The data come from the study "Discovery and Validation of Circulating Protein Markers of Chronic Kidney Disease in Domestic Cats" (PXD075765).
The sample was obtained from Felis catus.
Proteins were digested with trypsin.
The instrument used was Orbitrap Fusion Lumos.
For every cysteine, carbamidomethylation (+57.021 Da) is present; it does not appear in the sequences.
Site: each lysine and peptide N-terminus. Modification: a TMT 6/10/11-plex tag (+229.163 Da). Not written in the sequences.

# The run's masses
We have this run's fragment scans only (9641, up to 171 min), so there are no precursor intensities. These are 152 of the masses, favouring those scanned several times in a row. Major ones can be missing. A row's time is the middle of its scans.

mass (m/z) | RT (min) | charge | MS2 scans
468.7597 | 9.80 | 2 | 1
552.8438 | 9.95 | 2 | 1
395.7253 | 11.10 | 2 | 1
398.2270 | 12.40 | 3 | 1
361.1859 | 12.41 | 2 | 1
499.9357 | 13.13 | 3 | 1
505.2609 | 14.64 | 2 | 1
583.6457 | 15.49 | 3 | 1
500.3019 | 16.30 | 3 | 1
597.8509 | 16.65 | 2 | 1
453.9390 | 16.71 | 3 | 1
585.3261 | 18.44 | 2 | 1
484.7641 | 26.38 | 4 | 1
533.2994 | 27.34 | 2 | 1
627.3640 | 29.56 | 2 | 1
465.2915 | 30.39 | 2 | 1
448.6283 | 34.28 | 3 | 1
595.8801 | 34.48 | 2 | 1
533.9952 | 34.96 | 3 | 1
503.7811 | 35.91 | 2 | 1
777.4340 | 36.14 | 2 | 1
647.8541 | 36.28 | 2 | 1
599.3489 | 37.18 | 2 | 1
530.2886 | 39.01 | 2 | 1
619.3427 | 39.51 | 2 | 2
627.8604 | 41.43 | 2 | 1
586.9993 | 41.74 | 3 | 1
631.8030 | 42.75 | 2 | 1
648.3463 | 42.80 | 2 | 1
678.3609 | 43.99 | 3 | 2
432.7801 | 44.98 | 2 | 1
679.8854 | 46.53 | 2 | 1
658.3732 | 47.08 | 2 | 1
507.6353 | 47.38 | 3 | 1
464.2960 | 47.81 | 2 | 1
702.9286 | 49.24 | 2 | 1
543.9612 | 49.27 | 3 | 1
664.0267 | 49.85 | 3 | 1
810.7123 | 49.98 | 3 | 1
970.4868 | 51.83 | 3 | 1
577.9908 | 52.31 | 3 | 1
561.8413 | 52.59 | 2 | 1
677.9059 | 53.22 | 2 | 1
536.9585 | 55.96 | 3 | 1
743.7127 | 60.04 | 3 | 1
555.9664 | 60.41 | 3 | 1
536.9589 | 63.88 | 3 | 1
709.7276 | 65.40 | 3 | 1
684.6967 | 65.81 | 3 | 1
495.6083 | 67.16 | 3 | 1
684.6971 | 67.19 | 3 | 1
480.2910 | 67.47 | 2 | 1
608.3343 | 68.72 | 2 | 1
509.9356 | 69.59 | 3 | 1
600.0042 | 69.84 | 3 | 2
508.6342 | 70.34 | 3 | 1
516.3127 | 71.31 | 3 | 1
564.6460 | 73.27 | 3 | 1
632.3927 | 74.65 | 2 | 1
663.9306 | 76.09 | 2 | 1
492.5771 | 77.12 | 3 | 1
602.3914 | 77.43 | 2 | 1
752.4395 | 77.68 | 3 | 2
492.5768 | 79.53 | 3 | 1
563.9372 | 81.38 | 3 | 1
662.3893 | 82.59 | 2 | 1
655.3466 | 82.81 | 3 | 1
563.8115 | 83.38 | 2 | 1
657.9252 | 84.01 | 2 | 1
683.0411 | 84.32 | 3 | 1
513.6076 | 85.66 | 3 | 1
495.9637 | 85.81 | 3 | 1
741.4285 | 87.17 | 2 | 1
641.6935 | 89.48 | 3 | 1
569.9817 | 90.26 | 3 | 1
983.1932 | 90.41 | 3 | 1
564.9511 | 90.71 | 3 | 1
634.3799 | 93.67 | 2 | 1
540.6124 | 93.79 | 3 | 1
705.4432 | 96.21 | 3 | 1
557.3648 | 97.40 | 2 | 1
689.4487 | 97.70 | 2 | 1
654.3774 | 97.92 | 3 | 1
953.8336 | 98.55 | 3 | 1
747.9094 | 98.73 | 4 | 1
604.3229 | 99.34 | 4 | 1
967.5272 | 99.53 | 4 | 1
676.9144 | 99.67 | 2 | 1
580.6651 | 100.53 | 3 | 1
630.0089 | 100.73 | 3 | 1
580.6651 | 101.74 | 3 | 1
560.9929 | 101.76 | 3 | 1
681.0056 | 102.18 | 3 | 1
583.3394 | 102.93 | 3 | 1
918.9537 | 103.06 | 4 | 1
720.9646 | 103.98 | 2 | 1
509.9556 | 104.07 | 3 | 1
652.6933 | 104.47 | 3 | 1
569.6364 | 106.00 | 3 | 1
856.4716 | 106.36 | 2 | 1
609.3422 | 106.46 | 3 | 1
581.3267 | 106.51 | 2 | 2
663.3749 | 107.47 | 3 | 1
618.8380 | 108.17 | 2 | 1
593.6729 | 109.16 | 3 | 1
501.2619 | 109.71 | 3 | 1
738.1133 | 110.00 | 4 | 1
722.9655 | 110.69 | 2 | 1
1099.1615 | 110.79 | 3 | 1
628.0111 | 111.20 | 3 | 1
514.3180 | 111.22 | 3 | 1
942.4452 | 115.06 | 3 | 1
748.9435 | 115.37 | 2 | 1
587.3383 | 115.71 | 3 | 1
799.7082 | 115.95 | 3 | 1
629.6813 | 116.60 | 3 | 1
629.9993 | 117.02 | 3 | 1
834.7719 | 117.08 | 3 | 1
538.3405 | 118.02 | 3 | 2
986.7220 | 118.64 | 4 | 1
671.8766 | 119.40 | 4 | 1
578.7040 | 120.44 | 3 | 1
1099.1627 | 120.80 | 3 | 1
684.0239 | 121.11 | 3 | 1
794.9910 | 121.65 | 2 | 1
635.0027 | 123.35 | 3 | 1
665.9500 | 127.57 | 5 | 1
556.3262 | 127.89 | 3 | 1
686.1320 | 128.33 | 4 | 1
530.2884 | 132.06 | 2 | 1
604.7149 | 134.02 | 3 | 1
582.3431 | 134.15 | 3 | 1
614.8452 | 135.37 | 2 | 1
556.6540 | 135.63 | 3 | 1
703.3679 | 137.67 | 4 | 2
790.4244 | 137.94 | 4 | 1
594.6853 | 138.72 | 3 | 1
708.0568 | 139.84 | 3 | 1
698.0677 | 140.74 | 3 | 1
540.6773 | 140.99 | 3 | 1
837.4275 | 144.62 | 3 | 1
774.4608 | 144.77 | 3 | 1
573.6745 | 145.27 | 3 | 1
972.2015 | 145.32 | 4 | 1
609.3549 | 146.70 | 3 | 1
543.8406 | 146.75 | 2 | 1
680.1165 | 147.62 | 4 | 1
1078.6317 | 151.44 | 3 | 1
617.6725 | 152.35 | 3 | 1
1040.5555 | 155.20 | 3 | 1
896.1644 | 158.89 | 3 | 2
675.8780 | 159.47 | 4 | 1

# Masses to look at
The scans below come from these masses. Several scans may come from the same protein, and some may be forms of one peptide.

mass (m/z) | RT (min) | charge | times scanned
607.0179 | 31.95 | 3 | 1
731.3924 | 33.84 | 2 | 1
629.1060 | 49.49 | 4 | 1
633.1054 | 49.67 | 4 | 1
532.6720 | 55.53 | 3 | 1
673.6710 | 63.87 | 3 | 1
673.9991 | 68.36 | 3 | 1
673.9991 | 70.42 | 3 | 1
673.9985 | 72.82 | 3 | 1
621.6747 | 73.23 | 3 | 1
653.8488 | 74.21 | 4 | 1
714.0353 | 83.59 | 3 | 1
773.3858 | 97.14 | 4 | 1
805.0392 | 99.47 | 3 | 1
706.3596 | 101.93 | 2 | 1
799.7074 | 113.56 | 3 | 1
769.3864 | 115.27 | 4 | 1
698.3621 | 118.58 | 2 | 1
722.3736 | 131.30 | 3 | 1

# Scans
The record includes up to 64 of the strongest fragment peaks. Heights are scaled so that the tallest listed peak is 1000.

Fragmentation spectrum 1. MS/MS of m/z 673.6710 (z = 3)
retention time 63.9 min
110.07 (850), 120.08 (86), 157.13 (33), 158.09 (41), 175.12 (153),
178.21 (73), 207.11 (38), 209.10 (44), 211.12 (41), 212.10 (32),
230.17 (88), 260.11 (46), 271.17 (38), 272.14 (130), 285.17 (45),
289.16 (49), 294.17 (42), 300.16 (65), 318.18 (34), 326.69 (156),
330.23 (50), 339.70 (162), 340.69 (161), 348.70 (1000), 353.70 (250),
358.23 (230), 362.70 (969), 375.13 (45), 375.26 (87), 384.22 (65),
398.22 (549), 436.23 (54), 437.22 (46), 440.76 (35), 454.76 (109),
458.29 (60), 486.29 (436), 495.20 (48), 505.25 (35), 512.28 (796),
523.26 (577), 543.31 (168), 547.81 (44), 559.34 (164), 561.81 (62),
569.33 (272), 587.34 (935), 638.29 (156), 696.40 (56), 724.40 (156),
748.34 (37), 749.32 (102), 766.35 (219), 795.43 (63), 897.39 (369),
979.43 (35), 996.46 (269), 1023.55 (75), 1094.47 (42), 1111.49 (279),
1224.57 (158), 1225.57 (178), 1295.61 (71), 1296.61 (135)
Putative peptide: QQTHALDVMQDSFNR (0.99)
Matched peaks: 362.70 b4^2+; 587.34 b3; 110.07 imm(H); 512.28 b7^2+; 523.26 y4; 398.22 b5^2+; 486.29 b2; 897.39 y7; 1111.49 y9; 569.33 b3-H2O; 996.46 y8; 353.70 b4-H2O^2+; 358.23 b1; 766.35 y6; 1225.57 y10 M+1; 559.34 a3; 1224.57 y10; 724.40 b4; 638.29 y5; 175.12 y1; 272.14 y2-NH3; 454.76 b6^2+; 749.32 y6-NH3; 230.17 cleaved tag; 120.08 imm(F); 1023.55 b7; 1295.61 y11; 300.16 int(ALD); 795.43 b5; 561.81 b8^2+; 458.29 a2; 696.40 a4; 436.23 y3; 330.23 a1; 289.16 y2; 260.11 int(MQ); 437.22 int(HALD); 375.13 int(MQD); 209.10 int(HA); 1094.47 y9-NH3; 158.09 y1-NH3; 748.34 y6-H2O; 979.43 y8-NH3; 505.25 y4-H2O

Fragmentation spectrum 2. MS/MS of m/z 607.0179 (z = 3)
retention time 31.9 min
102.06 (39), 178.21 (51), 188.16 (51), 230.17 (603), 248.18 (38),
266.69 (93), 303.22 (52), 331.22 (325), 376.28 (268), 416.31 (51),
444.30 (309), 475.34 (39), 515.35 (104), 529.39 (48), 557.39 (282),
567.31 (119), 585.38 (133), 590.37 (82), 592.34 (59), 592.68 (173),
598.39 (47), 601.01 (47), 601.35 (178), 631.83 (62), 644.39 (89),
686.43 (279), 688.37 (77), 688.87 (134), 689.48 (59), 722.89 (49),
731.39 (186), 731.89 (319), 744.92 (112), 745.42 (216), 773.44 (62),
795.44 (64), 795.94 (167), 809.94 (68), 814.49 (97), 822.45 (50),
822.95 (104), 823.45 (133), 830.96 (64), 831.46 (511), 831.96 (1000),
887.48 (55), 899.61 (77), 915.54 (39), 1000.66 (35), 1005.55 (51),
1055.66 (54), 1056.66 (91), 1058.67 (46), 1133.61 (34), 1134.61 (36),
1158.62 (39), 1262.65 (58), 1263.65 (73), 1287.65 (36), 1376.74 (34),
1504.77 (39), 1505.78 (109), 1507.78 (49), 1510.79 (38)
Putative peptide: TLIEQTNEERK (0.99)
Matched peaks: 230.17 cleaved tag; 331.22 b1; 444.30 b2; 557.39 b3; 686.43 b4; 376.28 y1; 567.31 y7^2+; 744.92 y10^2+; 515.35 y2-NH3; 814.49 b5; 266.69 y2^2+; 644.39 y3-NH3; 688.37 y9^2+; 1263.65 y8 M+1; 773.44 y4-NH3; 631.83 y8^2+; 1262.65 y8; 887.48 y5-NH3; 303.22 a1; 1005.55 y6; 416.31 a2; 529.39 a3; 601.01 parent-H2O^3+; 915.54 b6; 1158.62 b8; 102.06 imm(E); 1134.61 y7 M+1; 1133.61 y7

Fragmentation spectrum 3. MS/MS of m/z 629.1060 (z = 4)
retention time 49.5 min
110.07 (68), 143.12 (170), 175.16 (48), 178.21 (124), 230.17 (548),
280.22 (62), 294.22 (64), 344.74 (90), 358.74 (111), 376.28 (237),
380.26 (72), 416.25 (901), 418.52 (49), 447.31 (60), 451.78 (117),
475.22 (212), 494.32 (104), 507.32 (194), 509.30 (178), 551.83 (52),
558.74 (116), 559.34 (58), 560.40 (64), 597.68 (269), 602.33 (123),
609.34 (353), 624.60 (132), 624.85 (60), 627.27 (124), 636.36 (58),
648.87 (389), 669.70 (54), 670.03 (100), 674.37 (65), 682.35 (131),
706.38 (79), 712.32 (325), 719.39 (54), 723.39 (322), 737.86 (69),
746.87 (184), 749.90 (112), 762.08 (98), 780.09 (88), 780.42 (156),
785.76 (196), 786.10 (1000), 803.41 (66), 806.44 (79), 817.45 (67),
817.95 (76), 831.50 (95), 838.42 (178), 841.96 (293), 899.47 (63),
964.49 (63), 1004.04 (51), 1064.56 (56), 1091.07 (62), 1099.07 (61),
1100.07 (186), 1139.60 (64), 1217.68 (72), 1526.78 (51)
Putative peptide: KEDALSDTKDSEMK (0.99)
Matched peaks: 416.25 b3^2+; 230.17 cleaved tag; 648.87 y7^2+; 609.34 b7^2+; 723.39 y4; 841.96 y11^2+; 597.68 b10^3+; 376.28 y1; 507.32 y2; 838.42 y5; 624.60 parent-H2O^4+; 749.90 y9^2+; 358.74 b2^2+; 670.03 b12^3+ M+1; 831.50 b3; 706.38 y8^2+; 806.44 y10^2+; 1217.68 b7; 294.22 b1^2+; 899.47 y12^2+; 624.85 parent-NH3^4+; 636.36 y3; 559.34 b9^3+; 669.70 b12^3+; 551.83 b6^2+; 1004.04 b12^2+

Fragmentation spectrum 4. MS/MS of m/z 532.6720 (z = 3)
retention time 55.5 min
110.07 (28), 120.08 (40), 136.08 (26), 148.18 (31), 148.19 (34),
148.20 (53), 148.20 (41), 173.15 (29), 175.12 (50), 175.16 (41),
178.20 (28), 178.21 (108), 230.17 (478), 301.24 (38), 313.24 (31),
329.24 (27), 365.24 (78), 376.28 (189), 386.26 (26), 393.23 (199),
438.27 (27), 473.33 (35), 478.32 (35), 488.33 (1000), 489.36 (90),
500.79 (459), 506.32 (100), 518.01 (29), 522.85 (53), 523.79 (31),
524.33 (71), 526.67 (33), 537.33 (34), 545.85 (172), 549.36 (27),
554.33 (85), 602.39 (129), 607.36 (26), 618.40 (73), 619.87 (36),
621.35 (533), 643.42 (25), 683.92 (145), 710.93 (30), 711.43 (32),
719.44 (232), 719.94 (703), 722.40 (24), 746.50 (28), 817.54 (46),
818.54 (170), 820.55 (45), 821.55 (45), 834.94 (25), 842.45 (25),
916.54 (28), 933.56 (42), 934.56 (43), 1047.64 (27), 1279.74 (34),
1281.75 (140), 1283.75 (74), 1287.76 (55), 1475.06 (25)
Putative peptide: YIN[Deamidated]KEIK (0.99)
Matched peaks: 488.33 y4^2+; 621.35 b3; 230.17 cleaved tag; 393.23 b1; 376.28 y1; 545.85 y5^2+; 602.39 y6^2+; 506.32 b2; 489.36 y2; 554.33 b5^2+; 365.24 a1; 618.40 y3; 478.32 a2; 537.33 y5-NH3^2+; 526.67 parent-H2O^3+; 136.08 imm(Y)

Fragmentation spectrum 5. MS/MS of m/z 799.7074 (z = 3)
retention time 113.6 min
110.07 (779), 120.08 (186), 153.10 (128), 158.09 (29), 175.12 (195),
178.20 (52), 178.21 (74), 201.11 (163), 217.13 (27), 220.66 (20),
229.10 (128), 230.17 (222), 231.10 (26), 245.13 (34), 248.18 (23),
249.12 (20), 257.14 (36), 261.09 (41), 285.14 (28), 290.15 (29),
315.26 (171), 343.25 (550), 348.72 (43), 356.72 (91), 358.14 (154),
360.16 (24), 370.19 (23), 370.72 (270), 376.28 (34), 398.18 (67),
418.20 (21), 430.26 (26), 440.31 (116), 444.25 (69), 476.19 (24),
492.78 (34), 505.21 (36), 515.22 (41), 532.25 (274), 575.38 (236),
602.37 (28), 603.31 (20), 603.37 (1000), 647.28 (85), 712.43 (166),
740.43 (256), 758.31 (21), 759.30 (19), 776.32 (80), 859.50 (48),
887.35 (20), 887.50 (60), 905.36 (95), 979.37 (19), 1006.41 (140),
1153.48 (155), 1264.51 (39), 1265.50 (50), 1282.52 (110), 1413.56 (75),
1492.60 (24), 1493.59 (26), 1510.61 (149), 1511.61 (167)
Putative peptide: IPYHFPMEFTEEDNQDR (0.99)
Matched peaks: 603.37 b3; 110.07 imm(H); 343.25 b1; 532.25 y4; 370.72 b4^2+; 740.43 b4; 575.38 a3; 230.17 cleaved tag; 175.12 y1; 120.08 imm(F); 315.26 a1; 1511.61 y12 M+1; 712.43 a4; 201.11 int(PM-CO); 1153.48 y9; 358.14 int(PME); 1510.61 y12; 1006.41 y8; 229.10 int(PM); 440.31 b2; 1282.52 y10; 905.36 y7; 647.28 y5; 776.32 y6; 1413.56 y11; 444.25 b5^2+; 398.18 int(PYH); 887.50 b5; 1265.50 y10-NH3; 859.50 a5; 515.22 y4-NH3; 261.09 int(ME); 1264.51 y10-H2O; 257.14 int(HF-CO); 505.21 int(FPME); 245.13 int(FP); 492.78 b6^2+; 290.15 y2; 158.09 y1-NH3; 285.14 int(HF); 217.13 int(FP-CO); 231.10 int(TE); 1493.59 y12-NH3; 1492.60 y12-H2O; 758.31 y6-H2O; 418.20 y3; 887.35 y7-H2O; 249.12 int(FT); 759.30 y6-NH3

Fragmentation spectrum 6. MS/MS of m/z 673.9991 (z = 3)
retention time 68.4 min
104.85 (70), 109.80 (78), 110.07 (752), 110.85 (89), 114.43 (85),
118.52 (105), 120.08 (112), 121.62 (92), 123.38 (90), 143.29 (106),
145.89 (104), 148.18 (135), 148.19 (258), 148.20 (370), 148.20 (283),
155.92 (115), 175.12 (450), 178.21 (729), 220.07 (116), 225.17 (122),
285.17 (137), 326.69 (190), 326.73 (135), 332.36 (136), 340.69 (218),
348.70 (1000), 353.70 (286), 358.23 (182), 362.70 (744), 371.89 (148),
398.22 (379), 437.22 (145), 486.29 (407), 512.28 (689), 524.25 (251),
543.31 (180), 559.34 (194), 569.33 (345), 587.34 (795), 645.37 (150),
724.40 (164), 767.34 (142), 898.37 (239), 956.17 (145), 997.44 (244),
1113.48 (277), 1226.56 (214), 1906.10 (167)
Compared with scan 1, the neutral mass is about 0.98 Da heavier. Recurring here: scan 1's b1, b2, b3, b4, b4^2+, b5^2+, b7^2+ and y1. Moved by the same mass: scan 1's y3 to 437.22, y4 to 524.25, y6 to 767.34, y7 to 898.37, y8 to 997.44.
Putative peptide: QQTHALDVMQDSFN[Deamidated]R (0.98)
Matched peaks: 587.34 b3; 110.07 imm(H); 362.70 b4^2+; 512.28 b7^2+; 175.12 y1; 486.29 b2; 398.22 b5^2+; 569.33 b3-H2O; 353.70 b4-H2O^2+; 524.25 y4; 997.44 y8; 898.37 y7; 559.34 a3; 358.23 b1; 724.40 b4; 437.22 y3; 767.34 y6; 120.08 imm(F)

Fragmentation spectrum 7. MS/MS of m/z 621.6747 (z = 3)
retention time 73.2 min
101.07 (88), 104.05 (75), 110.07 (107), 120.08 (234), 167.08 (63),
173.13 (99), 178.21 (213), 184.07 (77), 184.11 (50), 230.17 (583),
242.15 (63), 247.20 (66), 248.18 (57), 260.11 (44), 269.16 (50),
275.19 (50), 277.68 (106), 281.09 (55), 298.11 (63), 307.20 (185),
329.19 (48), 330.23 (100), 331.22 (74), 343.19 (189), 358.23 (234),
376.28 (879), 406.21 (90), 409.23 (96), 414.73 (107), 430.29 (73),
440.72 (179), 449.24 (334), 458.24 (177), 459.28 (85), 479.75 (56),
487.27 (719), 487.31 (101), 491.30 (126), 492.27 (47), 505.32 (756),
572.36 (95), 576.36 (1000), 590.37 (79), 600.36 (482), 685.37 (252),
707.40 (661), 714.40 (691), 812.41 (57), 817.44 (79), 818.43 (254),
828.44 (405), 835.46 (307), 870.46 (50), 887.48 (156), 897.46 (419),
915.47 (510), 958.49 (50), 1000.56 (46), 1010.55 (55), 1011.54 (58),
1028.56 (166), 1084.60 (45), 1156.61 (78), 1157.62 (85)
Putative peptide: QELNNSLQMAEK (0.99)
Matched peaks: 576.36 y3; 376.28 y1; 505.32 y2; 487.27 b2; 714.40 b4; 707.40 y4; 230.17 cleaved tag; 915.47 b6; 600.36 b3; 897.46 b6-H2O; 828.44 b5; 835.46 y5; 818.43 y5-NH3; 358.23 b1; 1028.56 b7; 887.48 a6; 487.31 y2-H2O; 330.23 a1; 409.23 y5-H2O^2+; 572.36 a3; 101.07 imm(Q); 1157.62 b8 M+1; 459.28 a2; 817.44 y5-H2O; 1156.61 b8; 104.05 imm(M); 242.15 int(LQ); 1011.54 b7-H2O M+1; 1010.55 b7-H2O; 1000.56 a7; 260.11 int(QM)

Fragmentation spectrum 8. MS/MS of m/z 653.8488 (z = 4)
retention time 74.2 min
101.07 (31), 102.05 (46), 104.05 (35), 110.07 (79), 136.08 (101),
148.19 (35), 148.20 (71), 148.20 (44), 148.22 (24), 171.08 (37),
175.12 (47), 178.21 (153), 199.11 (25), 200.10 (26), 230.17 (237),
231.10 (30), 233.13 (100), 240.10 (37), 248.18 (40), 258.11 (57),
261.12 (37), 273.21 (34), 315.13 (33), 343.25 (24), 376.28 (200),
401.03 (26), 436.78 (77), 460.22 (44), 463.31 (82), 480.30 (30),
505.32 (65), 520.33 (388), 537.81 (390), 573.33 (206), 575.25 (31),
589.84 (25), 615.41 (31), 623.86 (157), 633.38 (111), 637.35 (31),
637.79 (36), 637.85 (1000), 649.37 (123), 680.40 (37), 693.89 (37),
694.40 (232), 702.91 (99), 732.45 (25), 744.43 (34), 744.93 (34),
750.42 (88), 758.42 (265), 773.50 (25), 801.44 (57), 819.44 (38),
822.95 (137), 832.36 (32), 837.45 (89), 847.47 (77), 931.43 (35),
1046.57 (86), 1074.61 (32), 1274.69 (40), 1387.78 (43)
Putative peptide: DKAVSDAELQEMSTEGSK (0.99)
Matched peaks: 637.85 b8^2+; 537.81 b6^2+; 520.33 y3; 758.42 b10^2+; 230.17 cleaved tag; 694.40 b9^2+; 573.33 b7^2+; 376.28 y1; 822.95 b11^2+; 649.37 y4; 837.45 y6; 750.42 y5; 463.31 y2; 436.78 b4^2+; 258.11 int(QE); 102.05 imm(E); 1387.78 b9; 1274.69 b8; 819.44 y6-H2O; 240.10 int(QE-H2O); 104.05 imm(M); 1074.61 b6; 101.07 imm(Q); 231.10 int(TE); 480.30 b5^2+

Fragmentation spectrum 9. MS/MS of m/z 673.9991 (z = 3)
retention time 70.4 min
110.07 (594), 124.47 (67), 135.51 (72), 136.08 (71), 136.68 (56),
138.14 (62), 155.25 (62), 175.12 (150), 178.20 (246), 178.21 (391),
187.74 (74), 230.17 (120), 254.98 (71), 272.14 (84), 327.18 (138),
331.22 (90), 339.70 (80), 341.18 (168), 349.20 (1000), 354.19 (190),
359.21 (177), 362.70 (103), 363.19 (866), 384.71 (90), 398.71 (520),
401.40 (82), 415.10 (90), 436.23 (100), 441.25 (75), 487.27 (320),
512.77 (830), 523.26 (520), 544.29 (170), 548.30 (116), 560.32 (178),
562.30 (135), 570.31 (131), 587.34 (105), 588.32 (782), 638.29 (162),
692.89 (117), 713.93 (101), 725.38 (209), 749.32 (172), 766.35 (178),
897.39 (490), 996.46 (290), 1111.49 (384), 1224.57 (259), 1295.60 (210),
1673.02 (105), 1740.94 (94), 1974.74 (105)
Compared with scan 1, this peptide measures about 0.98 Da heavier. The peaks in common include scan 1's y4, y5, y6, y7, y8, y9, y10 and y11. Shifted by that mass, divided by the ion's charge: scan 1's b1 to 359.21, b2 to 487.27, b3 to 588.32, b4 to 725.38, b4^2+ to 363.19.
Putative peptide: Q[Deamidated]QTHALDVMQDSFNR (0.98)
Matched peaks: 363.19 b4^2+; 512.77 b7^2+; 588.32 b3; 110.07 imm(H); 398.71 b5^2+; 523.26 y4; 897.39 y7; 1111.49 y9; 487.27 b2; 996.46 y8; 1224.57 y10; 1295.60 y11; 725.38 b4; 354.19 b4-H2O^2+; 560.32 a3; 766.35 y6; 359.21 b1; 749.32 y6-NH3; 638.29 y5; 175.12 y1; 562.30 b8^2+; 570.31 b3-H2O; 230.17 cleaved tag; 436.23 y3; 331.22 a1; 272.14 y2-NH3

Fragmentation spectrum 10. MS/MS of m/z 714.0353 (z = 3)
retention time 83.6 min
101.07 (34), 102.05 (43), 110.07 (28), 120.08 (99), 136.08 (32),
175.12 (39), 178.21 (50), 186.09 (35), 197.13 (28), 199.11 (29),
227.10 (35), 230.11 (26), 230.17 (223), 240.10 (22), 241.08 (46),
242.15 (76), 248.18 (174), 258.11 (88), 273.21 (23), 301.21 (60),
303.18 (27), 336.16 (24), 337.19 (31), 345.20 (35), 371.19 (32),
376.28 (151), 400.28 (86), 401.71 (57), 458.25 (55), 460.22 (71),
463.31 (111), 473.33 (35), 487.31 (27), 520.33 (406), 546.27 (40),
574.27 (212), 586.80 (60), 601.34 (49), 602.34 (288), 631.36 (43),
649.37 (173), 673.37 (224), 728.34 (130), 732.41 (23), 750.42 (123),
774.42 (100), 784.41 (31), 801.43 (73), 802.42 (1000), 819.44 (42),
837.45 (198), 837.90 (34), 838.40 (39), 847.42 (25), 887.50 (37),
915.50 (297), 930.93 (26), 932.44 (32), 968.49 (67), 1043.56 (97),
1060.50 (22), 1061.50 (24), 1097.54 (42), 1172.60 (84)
Relative to scan 8, this peptide measures about 472.28 Da lighter. Shared peaks include that scan's y1, y2, y3, y4, y5 and y6. Moved by the same mass: scan 8's b6 to 602.34 (b4 here), b8 to 802.42 (b6 here), b9 to 915.50 (b7 here).
Putative peptide: AVSDAELQEMSTEGSK (0.99)
Matched peaks: 802.42 b6; 520.33 y3; 915.50 b7; 602.34 b4; 673.37 b5; 230.17 cleaved tag; 837.45 y6; 649.37 y4; 376.28 y1; 750.42 y5; 463.31 y2; 774.42 a6; 1043.56 b8; 258.11 int(QE); 400.28 b2; 1172.60 b9; 242.15 int(LQ); 968.49 y7; 301.21 b1; 102.05 imm(E); 631.36 y4-H2O; 1097.54 y8; 819.44 y6-H2O; 887.50 a7; 101.07 imm(Q); 371.19 int(ELQ); 784.41 b6-H2O; 487.31 b3; 230.11 int(QE-CO); 732.41 y5-H2O; 273.21 a1; 240.10 int(QE-H2O)

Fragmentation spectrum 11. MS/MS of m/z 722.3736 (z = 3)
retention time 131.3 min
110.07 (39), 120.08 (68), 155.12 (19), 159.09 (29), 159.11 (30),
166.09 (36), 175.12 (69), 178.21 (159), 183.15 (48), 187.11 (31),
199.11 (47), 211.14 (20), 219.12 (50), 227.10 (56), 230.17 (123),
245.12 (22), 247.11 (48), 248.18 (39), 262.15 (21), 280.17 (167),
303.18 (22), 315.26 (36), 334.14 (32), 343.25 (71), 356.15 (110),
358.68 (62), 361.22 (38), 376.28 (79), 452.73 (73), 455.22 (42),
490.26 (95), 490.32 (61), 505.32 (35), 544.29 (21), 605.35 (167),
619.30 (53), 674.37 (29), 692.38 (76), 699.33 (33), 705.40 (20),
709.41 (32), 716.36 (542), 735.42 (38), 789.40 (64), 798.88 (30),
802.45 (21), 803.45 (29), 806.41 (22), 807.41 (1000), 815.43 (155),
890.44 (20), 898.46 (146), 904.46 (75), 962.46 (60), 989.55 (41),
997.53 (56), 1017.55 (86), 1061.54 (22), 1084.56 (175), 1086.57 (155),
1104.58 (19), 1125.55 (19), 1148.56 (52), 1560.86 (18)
Putative peptide: LFDSDPISVM[Oxidation]VPEEVSR (0.99)
Matched peaks: 807.41 b5; 716.36 y6; 1084.56 y10-CH4SO; 605.35 b3; 815.43 y7; 1086.57 b8-H2O; 898.46 y8-CH4SO; 230.17 cleaved tag; 356.15 int(PEE); 490.26 y4; 1017.55 b7; 692.38 b4; 904.46 b6; 343.25 b1; 175.12 y1; 120.08 imm(F); 789.40 b5-H2O; 358.68 y6^2+; 490.32 b2; 962.46 y8; 227.10 int(PE); 997.53 y9-CH4SO; 619.30 y5; 1148.56 y10; 219.12 int(VM[Oxidation]-CO); 247.11 int(VM[Oxidation]); 183.15 int(PI-CO); 199.11 int(PE-CO); 455.22 int(VPEE); 989.55 a7; 361.22 y3; 315.26 a1; 699.33 y6-NH3; 334.14 int(SVM[Oxidation]); 187.11 int(SV); 159.11 int(SV-CO); 674.37 b4-H2O; 245.12 y2-NH3; 1061.54 y9; 262.15 y2; 211.14 int(PI); 1104.58 b8

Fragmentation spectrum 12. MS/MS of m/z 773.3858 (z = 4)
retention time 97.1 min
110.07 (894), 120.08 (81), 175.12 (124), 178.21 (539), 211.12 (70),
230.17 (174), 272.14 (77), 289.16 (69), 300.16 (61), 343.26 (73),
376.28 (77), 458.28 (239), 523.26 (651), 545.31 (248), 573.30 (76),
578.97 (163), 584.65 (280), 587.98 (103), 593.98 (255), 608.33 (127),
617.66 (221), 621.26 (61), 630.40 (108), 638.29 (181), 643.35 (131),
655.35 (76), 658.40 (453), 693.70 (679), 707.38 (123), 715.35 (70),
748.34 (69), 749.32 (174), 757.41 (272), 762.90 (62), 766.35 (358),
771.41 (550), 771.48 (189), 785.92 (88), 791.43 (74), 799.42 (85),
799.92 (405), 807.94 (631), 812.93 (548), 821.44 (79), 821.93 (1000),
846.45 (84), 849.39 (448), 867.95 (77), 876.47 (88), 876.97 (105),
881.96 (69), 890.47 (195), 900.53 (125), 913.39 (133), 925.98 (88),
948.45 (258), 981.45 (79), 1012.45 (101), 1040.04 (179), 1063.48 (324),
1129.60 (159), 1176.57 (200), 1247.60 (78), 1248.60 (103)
Compared with scan 1, the neutral mass is about 1071.52 Da heavier. The peaks in common include scan 1's y1, y2, y4, y5 and y6.
Putative peptide: IDSLLENDRQQTHALDVM[Oxidation]QDSFNR (0.99)
Matched peaks: 821.93 b12^2+; 110.07 imm(H); 693.70 b16^3+; 523.26 y4; 771.41 b11^2+; 812.93 b12-H2O^2+; 658.40 b4; 849.39 y7-CH4SO; 766.35 y6; 1063.48 y9-CH4SO; 948.45 y8-CH4SO; 593.98 b13^3+; 545.31 b3; 458.28 b2; 617.66 b14^3+; 1176.57 y10-CH4SO; 890.47 b13^2+; 771.48 b5; 638.29 y5; 1040.04 b16^2+; 749.32 y6-NH3; 230.17 cleaved tag; 1129.60 b8; 913.39 y7; 643.35 b9^2+; 900.53 b6; 175.12 y1; 707.38 b10^2+; 630.40 a4; 1248.60 y11-CH4SO M+1; 1012.45 y8; 925.98 b14^2+; 120.08 imm(F); 1247.60 y11-CH4SO; 272.14 y2-NH3; 655.35 b15^3+; 343.26 b1; 289.16 y2; 748.34 y6-H2O; 762.90 b11-NH3^2+; 300.16 int(ALD); 621.26 y5-NH3

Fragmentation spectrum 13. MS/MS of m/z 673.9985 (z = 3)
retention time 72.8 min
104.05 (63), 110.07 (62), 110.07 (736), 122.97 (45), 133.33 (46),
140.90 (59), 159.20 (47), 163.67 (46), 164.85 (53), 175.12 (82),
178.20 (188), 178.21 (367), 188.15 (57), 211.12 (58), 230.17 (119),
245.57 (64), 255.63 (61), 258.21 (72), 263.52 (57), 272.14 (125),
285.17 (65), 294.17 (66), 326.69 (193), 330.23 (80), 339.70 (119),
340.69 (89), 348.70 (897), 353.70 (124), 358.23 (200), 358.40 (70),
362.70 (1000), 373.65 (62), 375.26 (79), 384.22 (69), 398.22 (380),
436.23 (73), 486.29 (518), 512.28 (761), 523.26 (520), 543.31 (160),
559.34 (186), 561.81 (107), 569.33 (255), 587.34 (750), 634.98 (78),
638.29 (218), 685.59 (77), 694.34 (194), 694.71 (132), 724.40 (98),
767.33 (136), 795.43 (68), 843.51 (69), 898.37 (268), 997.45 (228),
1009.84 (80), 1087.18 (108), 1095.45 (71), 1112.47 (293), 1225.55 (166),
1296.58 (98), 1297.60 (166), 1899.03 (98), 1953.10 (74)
Same precursor as scan 6, but 4 min later. A modification may sit on another residue here, which would move the fragments between the two sites. Recurring here: scan 6's b4, b4^2+, b5^2+, b7^2+, y1, y6, y7 and y8.
Putative peptide: QQTHALDVMQ[Deamidated]DSFNR (0.99)
Matched peaks: 362.70 b4^2+; 512.28 b7^2+; 587.34 b3; 110.07 imm(H); 523.26 y4; 486.29 b2; 398.22 b5^2+; 1112.47 y9; 898.37 y7; 569.33 b3-H2O; 997.45 y8; 638.29 y5; 358.23 b1; 559.34 a3; 1225.55 y10; 767.33 y6; 272.14 y2-NH3; 353.70 b4-H2O^2+; 230.17 cleaved tag; 561.81 b8^2+; 724.40 b4; 1296.58 y11; 175.12 y1; 330.23 a1; 436.23 y3; 1095.45 y9-NH3; 795.43 b5; 104.05 imm(M)

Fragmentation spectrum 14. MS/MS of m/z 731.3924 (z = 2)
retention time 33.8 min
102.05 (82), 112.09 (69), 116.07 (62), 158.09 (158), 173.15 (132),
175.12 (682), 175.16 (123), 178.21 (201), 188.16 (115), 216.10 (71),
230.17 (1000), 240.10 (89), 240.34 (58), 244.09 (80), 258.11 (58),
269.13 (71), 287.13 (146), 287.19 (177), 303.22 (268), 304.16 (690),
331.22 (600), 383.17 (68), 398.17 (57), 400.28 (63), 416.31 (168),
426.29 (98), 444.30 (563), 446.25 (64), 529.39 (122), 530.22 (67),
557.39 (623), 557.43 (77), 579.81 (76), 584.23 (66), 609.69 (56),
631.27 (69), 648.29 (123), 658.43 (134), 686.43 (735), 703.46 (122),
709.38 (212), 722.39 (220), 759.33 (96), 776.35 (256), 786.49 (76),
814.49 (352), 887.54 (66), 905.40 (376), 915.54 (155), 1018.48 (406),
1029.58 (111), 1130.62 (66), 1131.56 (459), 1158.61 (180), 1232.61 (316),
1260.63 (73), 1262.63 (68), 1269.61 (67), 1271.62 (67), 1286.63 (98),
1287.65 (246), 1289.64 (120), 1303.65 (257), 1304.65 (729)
Compared with scan 2, the neutral mass is about 357.26 Da lighter. Recurring here: that scan's b1, b2, b3, b4, b5, b6 and b8. Shifted by that mass: that scan's y6 to 648.29 (y5 here), y7 to 776.35 (y6 here), y8 to 905.40 (y7 here).
Putative peptide: TLIEQTNEER (0.99)
Matched peaks: 230.17 cleaved tag; 686.43 b4; 304.16 y2; 175.12 y1; 557.39 b3; 331.22 b1; 444.30 b2; 1131.56 y9; 1018.48 y8; 905.40 y7; 814.49 b5; 303.22 a1; 776.35 y6; 722.39 parent-H2O^2+; 1158.61 b8; 416.31 a2; 158.09 y1-NH3; 915.54 b6; 287.13 y2-NH3; 658.43 a4; 648.29 y5; 529.39 a3; 1029.58 b7; 426.29 b2-H2O; 759.33 y6-NH3; 240.10 int(EQ-H2O); 102.05 imm(E); 244.09 int(NE); 786.49 a5; 216.10 int(TN); 631.27 y5-NH3; 112.09 imm(R-NH3); 530.22 y4-NH3; 887.54 a6; 1130.62 a8; 258.11 int(EQ)

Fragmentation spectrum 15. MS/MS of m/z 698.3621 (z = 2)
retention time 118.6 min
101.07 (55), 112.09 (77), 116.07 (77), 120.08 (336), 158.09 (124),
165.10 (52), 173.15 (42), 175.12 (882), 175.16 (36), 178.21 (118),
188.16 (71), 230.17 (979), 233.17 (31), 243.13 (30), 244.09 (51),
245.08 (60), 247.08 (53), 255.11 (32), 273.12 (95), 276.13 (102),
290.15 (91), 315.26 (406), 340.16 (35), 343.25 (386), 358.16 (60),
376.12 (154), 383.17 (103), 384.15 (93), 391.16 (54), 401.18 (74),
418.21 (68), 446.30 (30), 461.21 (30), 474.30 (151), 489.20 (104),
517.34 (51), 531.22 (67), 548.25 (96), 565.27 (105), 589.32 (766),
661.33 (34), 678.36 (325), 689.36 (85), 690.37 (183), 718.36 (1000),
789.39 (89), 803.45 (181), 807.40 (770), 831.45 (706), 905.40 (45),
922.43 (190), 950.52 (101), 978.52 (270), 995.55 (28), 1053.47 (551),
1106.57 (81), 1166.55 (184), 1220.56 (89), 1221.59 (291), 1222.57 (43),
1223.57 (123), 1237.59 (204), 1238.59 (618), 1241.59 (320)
Putative peptide: IMDELFQDR (0.99)
Matched peaks: 718.36 b4; 230.17 cleaved tag; 175.12 y1; 807.40 y6; 589.32 b3; 831.45 b5; 1053.47 y8; 315.26 a1; 343.25 b1; 120.08 imm(F); 678.36 y5; 978.52 b6; 922.43 y7; 690.37 a4; 803.45 a5; 376.12 int(MDE); 474.30 b2; 158.09 y1-NH3; 565.27 y4; 489.20 int(MDEL); 276.13 int(FQ); 950.52 a6; 548.25 y4-NH3; 273.12 y2-NH3; 290.15 y2; 789.39 y6-H2O; 689.36 parent-H2O^2+; 1106.57 b7; 112.09 imm(R-NH3); 401.18 y3-NH3; 418.21 y3; 245.08 int(DE); 358.16 int(DEL); 101.07 imm(Q); 391.16 int(FQD); 247.08 int(MD); 244.09 int(QD); 905.40 y7-NH3; 661.33 y5-NH3; 446.30 a2; 243.13 int(EL)

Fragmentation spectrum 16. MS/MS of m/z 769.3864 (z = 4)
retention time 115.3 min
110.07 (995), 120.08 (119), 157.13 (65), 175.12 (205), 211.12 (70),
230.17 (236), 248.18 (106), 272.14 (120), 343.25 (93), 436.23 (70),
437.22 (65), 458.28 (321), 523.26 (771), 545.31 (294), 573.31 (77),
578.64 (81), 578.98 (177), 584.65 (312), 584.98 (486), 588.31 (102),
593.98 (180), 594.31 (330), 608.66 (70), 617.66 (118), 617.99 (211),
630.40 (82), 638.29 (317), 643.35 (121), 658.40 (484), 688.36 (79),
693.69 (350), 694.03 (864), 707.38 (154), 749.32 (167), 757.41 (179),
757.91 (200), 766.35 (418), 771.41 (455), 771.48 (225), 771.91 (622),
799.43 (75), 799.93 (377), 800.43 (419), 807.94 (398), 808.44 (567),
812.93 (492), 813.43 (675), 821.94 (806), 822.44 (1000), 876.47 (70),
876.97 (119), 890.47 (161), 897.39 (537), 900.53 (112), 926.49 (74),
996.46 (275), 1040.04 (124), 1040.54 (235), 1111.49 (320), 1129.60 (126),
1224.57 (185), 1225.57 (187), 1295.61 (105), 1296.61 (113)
Against scan 12, this peptide measures about 16.00 Da lighter. Recurring here: that scan's b13^3+, b14^3+, b16^2+, b16^3+, y1, y4, y5 and y6. Moved by the same mass: that scan's y7 to 897.39, y8 to 996.46.
Putative peptide: IDSLLENDRQQTHALDVMQDSFNR (0.99)
Matched peaks: 822.44 b12^2+ M+1; 110.07 imm(H); 821.94 b12^2+; 523.26 y4; 813.43 b12-H2O^2+ M+1; 771.91 b11^2+ M+1; 897.39 y7; 812.93 b12-H2O^2+; 658.40 b4; 771.41 b11^2+; 766.35 y6; 693.69 b16^3+; 594.31 b13^3+ M+1; 458.28 b2; 1111.49 y9; 638.29 y5; 545.31 b3; 996.46 y8; 230.17 cleaved tag; 1040.54 b16^2+ M+1; 771.48 b5; 617.99 b14^3+ M+1; 175.12 y1; 1225.57 y10 M+1; 1224.57 y10; 593.98 b13^3+; 749.32 y6-NH3; 890.47 b13^2+; 707.38 b10^2+; 1129.60 b8; 1040.04 b16^2+; 643.35 b9^2+; 272.14 y2-NH3; 120.08 imm(F); 617.66 b14^3+; 1296.61 y11 M+1; 900.53 b6; 1295.61 y11; 343.25 b1; 630.40 a4; 436.23 y3; 437.22 int(HALD)

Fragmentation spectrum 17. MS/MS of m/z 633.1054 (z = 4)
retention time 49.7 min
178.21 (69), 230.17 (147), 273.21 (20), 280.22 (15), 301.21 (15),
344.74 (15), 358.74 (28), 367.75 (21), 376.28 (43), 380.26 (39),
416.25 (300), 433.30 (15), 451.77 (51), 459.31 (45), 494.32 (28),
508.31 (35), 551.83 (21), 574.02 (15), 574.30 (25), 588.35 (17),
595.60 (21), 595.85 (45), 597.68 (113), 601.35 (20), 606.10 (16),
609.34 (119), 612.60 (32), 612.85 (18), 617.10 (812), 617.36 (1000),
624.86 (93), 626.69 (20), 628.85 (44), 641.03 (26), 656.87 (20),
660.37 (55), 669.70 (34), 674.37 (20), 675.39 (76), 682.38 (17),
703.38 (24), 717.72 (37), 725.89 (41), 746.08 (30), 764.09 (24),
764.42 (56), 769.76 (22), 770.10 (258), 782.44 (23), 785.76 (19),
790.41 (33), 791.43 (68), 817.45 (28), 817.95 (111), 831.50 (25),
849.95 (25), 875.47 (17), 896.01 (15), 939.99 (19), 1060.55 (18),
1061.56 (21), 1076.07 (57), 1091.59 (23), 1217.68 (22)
Against scan 3, this peptide measures about 16.00 Da heavier. The peaks in common include scan 3's b3, b3^2+, b6^2+, b7, b7^2+, b10^3+, b12^3+ and y1. Shifted by that mass, divided by the ion's charge: that scan's y7^2+ to 656.87, y11^2+ to 849.95.
Putative peptide: KEDALSDTKDSEM[Oxidation]K (0.99)
Matched peaks: 617.36 parent-CH4SO^4+ M+1; 617.10 parent-CH4SO^4+; 416.25 b3^2+; 230.17 cleaved tag; 609.34 b7^2+; 597.68 b10^3+; 817.95 y11-CH4SO^2+; 624.86 y7-CH4SO^2+; 675.39 y4-CH4SO; 451.77 b4^2+; 459.31 y2-CH4SO; 628.85 parent-NH3^4+; 376.28 y1; 508.31 b5^2+; 669.70 b12^3+; 790.41 y5-CH4SO; 358.74 b2^2+; 831.50 b3; 849.95 y11^2+; 1217.68 b7; 551.83 b6^2+; 626.69 b11^3+; 656.87 y7^2+; 896.01 b10^2+

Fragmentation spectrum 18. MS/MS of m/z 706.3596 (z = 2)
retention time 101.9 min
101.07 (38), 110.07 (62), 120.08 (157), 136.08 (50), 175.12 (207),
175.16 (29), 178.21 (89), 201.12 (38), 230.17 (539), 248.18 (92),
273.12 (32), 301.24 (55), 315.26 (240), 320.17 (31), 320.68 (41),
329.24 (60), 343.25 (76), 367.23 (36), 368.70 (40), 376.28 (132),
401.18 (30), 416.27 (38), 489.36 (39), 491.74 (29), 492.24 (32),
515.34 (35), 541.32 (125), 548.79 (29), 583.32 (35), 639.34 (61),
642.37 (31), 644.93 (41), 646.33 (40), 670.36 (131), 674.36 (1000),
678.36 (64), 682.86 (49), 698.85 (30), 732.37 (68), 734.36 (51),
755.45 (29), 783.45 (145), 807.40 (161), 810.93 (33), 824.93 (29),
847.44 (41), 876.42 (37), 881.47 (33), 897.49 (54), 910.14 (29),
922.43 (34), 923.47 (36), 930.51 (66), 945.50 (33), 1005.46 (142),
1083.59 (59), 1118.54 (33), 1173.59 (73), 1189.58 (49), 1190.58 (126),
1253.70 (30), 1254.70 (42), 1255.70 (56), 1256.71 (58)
Relative to scan 15, the neutral mass is about 15.99 Da heavier. The peaks in common include that scan's b1, y1, y5, y6 and y7. Moved by the same mass: that scan's b4 to 734.36, b5 to 847.44.
Putative peptide: IM[Oxidation]DELFQDR (0.99)
Matched peaks: 674.36 parent-CH4SO^2+; 230.17 cleaved tag; 315.26 a1; 175.12 y1; 807.40 y6; 120.08 imm(F); 783.45 b5-CH4SO; 1005.46 y8-CH4SO; 670.36 b4-CH4SO; 541.32 b3-CH4SO; 343.25 b1; 930.51 b6-CH4SO; 678.36 y5; 734.36 b4; 847.44 b5; 101.07 imm(Q); 922.43 y7; 273.12 y2-NH3; 401.18 y3-NH3

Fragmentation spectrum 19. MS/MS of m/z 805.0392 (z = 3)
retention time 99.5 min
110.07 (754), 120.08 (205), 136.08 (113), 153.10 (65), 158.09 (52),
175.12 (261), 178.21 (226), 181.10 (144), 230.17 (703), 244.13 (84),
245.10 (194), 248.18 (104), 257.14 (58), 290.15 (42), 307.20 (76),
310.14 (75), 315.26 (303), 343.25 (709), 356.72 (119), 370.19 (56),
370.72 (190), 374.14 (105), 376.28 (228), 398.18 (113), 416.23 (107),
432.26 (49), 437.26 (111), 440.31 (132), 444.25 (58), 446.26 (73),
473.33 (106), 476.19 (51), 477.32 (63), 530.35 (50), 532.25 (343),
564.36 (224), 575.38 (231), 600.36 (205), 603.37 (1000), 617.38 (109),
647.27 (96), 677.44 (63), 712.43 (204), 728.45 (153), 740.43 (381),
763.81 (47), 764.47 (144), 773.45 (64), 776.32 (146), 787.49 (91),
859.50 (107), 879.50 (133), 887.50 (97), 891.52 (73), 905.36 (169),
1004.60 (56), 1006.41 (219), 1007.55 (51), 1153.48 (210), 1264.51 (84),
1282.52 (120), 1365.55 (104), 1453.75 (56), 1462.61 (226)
Against scan 5, the neutral mass is about 16.00 Da heavier. Recurring here: that scan's y2, y4, y5, y6, y7, y8, y9 and y10.
Putative peptide: IPYHFPM[Oxidation]EFTEEDNQDR (0.99)
Matched peaks: 603.37 b3; 110.07 imm(H); 343.25 b1; 230.17 cleaved tag; 740.43 b4; 532.25 y4; 315.26 a1; 175.12 y1; 575.38 a3; 1462.61 y12-CH4SO; 1006.41 y8; 1153.48 y9; 120.08 imm(F); 712.43 a4; 245.10 int(PM[Oxidation]); 370.72 b4^2+; 905.36 y7; 776.32 y6; 440.31 b2; 1282.52 y10; 136.08 imm(Y); 398.18 int(PYH); 859.50 a5; 374.14 int(PM[Oxidation]E); 1365.55 y11-CH4SO; 887.50 b5; 647.27 y5; 1264.51 y10-H2O; 444.25 b5^2+; 158.09 y1-NH3; 763.81 y12^2+; 290.15 y2

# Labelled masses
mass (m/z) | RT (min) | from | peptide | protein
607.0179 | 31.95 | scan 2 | TLIEQTNEERK | CLU
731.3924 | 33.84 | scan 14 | TLIEQTNEER | CLU
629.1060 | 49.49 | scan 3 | KEDALSDTKDSEMK | CLU
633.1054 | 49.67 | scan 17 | KEDALSDTKDSEM[Oxidation]K | CLU
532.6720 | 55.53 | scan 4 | YIN[Deamidated]KEIK | CLU
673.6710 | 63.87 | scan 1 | QQTHALDVMQDSFNR | CLU
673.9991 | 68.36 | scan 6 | QQTHALDVMQDSFN[Deamidated]R | CLU
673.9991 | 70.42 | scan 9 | Q[Deamidated]QTHALDVMQDSFNR | CLU
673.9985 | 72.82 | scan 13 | QQTHALDVMQ[Deamidated]DSFNR | CLU
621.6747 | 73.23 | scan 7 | QELNNSLQMAEK | CLU
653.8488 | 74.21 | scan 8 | DKAVSDAELQEMSTEGSK | CLU
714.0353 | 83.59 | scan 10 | AVSDAELQEMSTEGSK | CLU
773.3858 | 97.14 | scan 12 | IDSLLENDRQQTHALDVM[Oxidation]QDSFNR | CLU
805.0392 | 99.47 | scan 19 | IPYHFPM[Oxidation]EFTEEDNQDR | CLU
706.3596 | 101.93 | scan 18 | IM[Oxidation]DELFQDR | CLU
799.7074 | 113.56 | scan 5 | IPYHFPMEFTEEDNQDR | CLU
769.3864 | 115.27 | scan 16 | IDSLLENDRQQTHALDVMQDSFNR | CLU
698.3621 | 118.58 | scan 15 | IMDELFQDR | CLU
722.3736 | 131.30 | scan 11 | LFDSDPISVM[Oxidation]VPEEVSR | CLU

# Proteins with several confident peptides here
- Scans 1, 2, 3, 4, 5, 6, 7, 8, 9, 10, 11, 12, 13, 14, 15, 16, 17, 18 and 19: 12 peptides of Clusterin (CLU, A0ABI7ZKA1). These scans cover residues 33-57, 68-78, 91-104, 169-192, 196-204, 275-291, 334-345 and 418-434 of its 458 residues.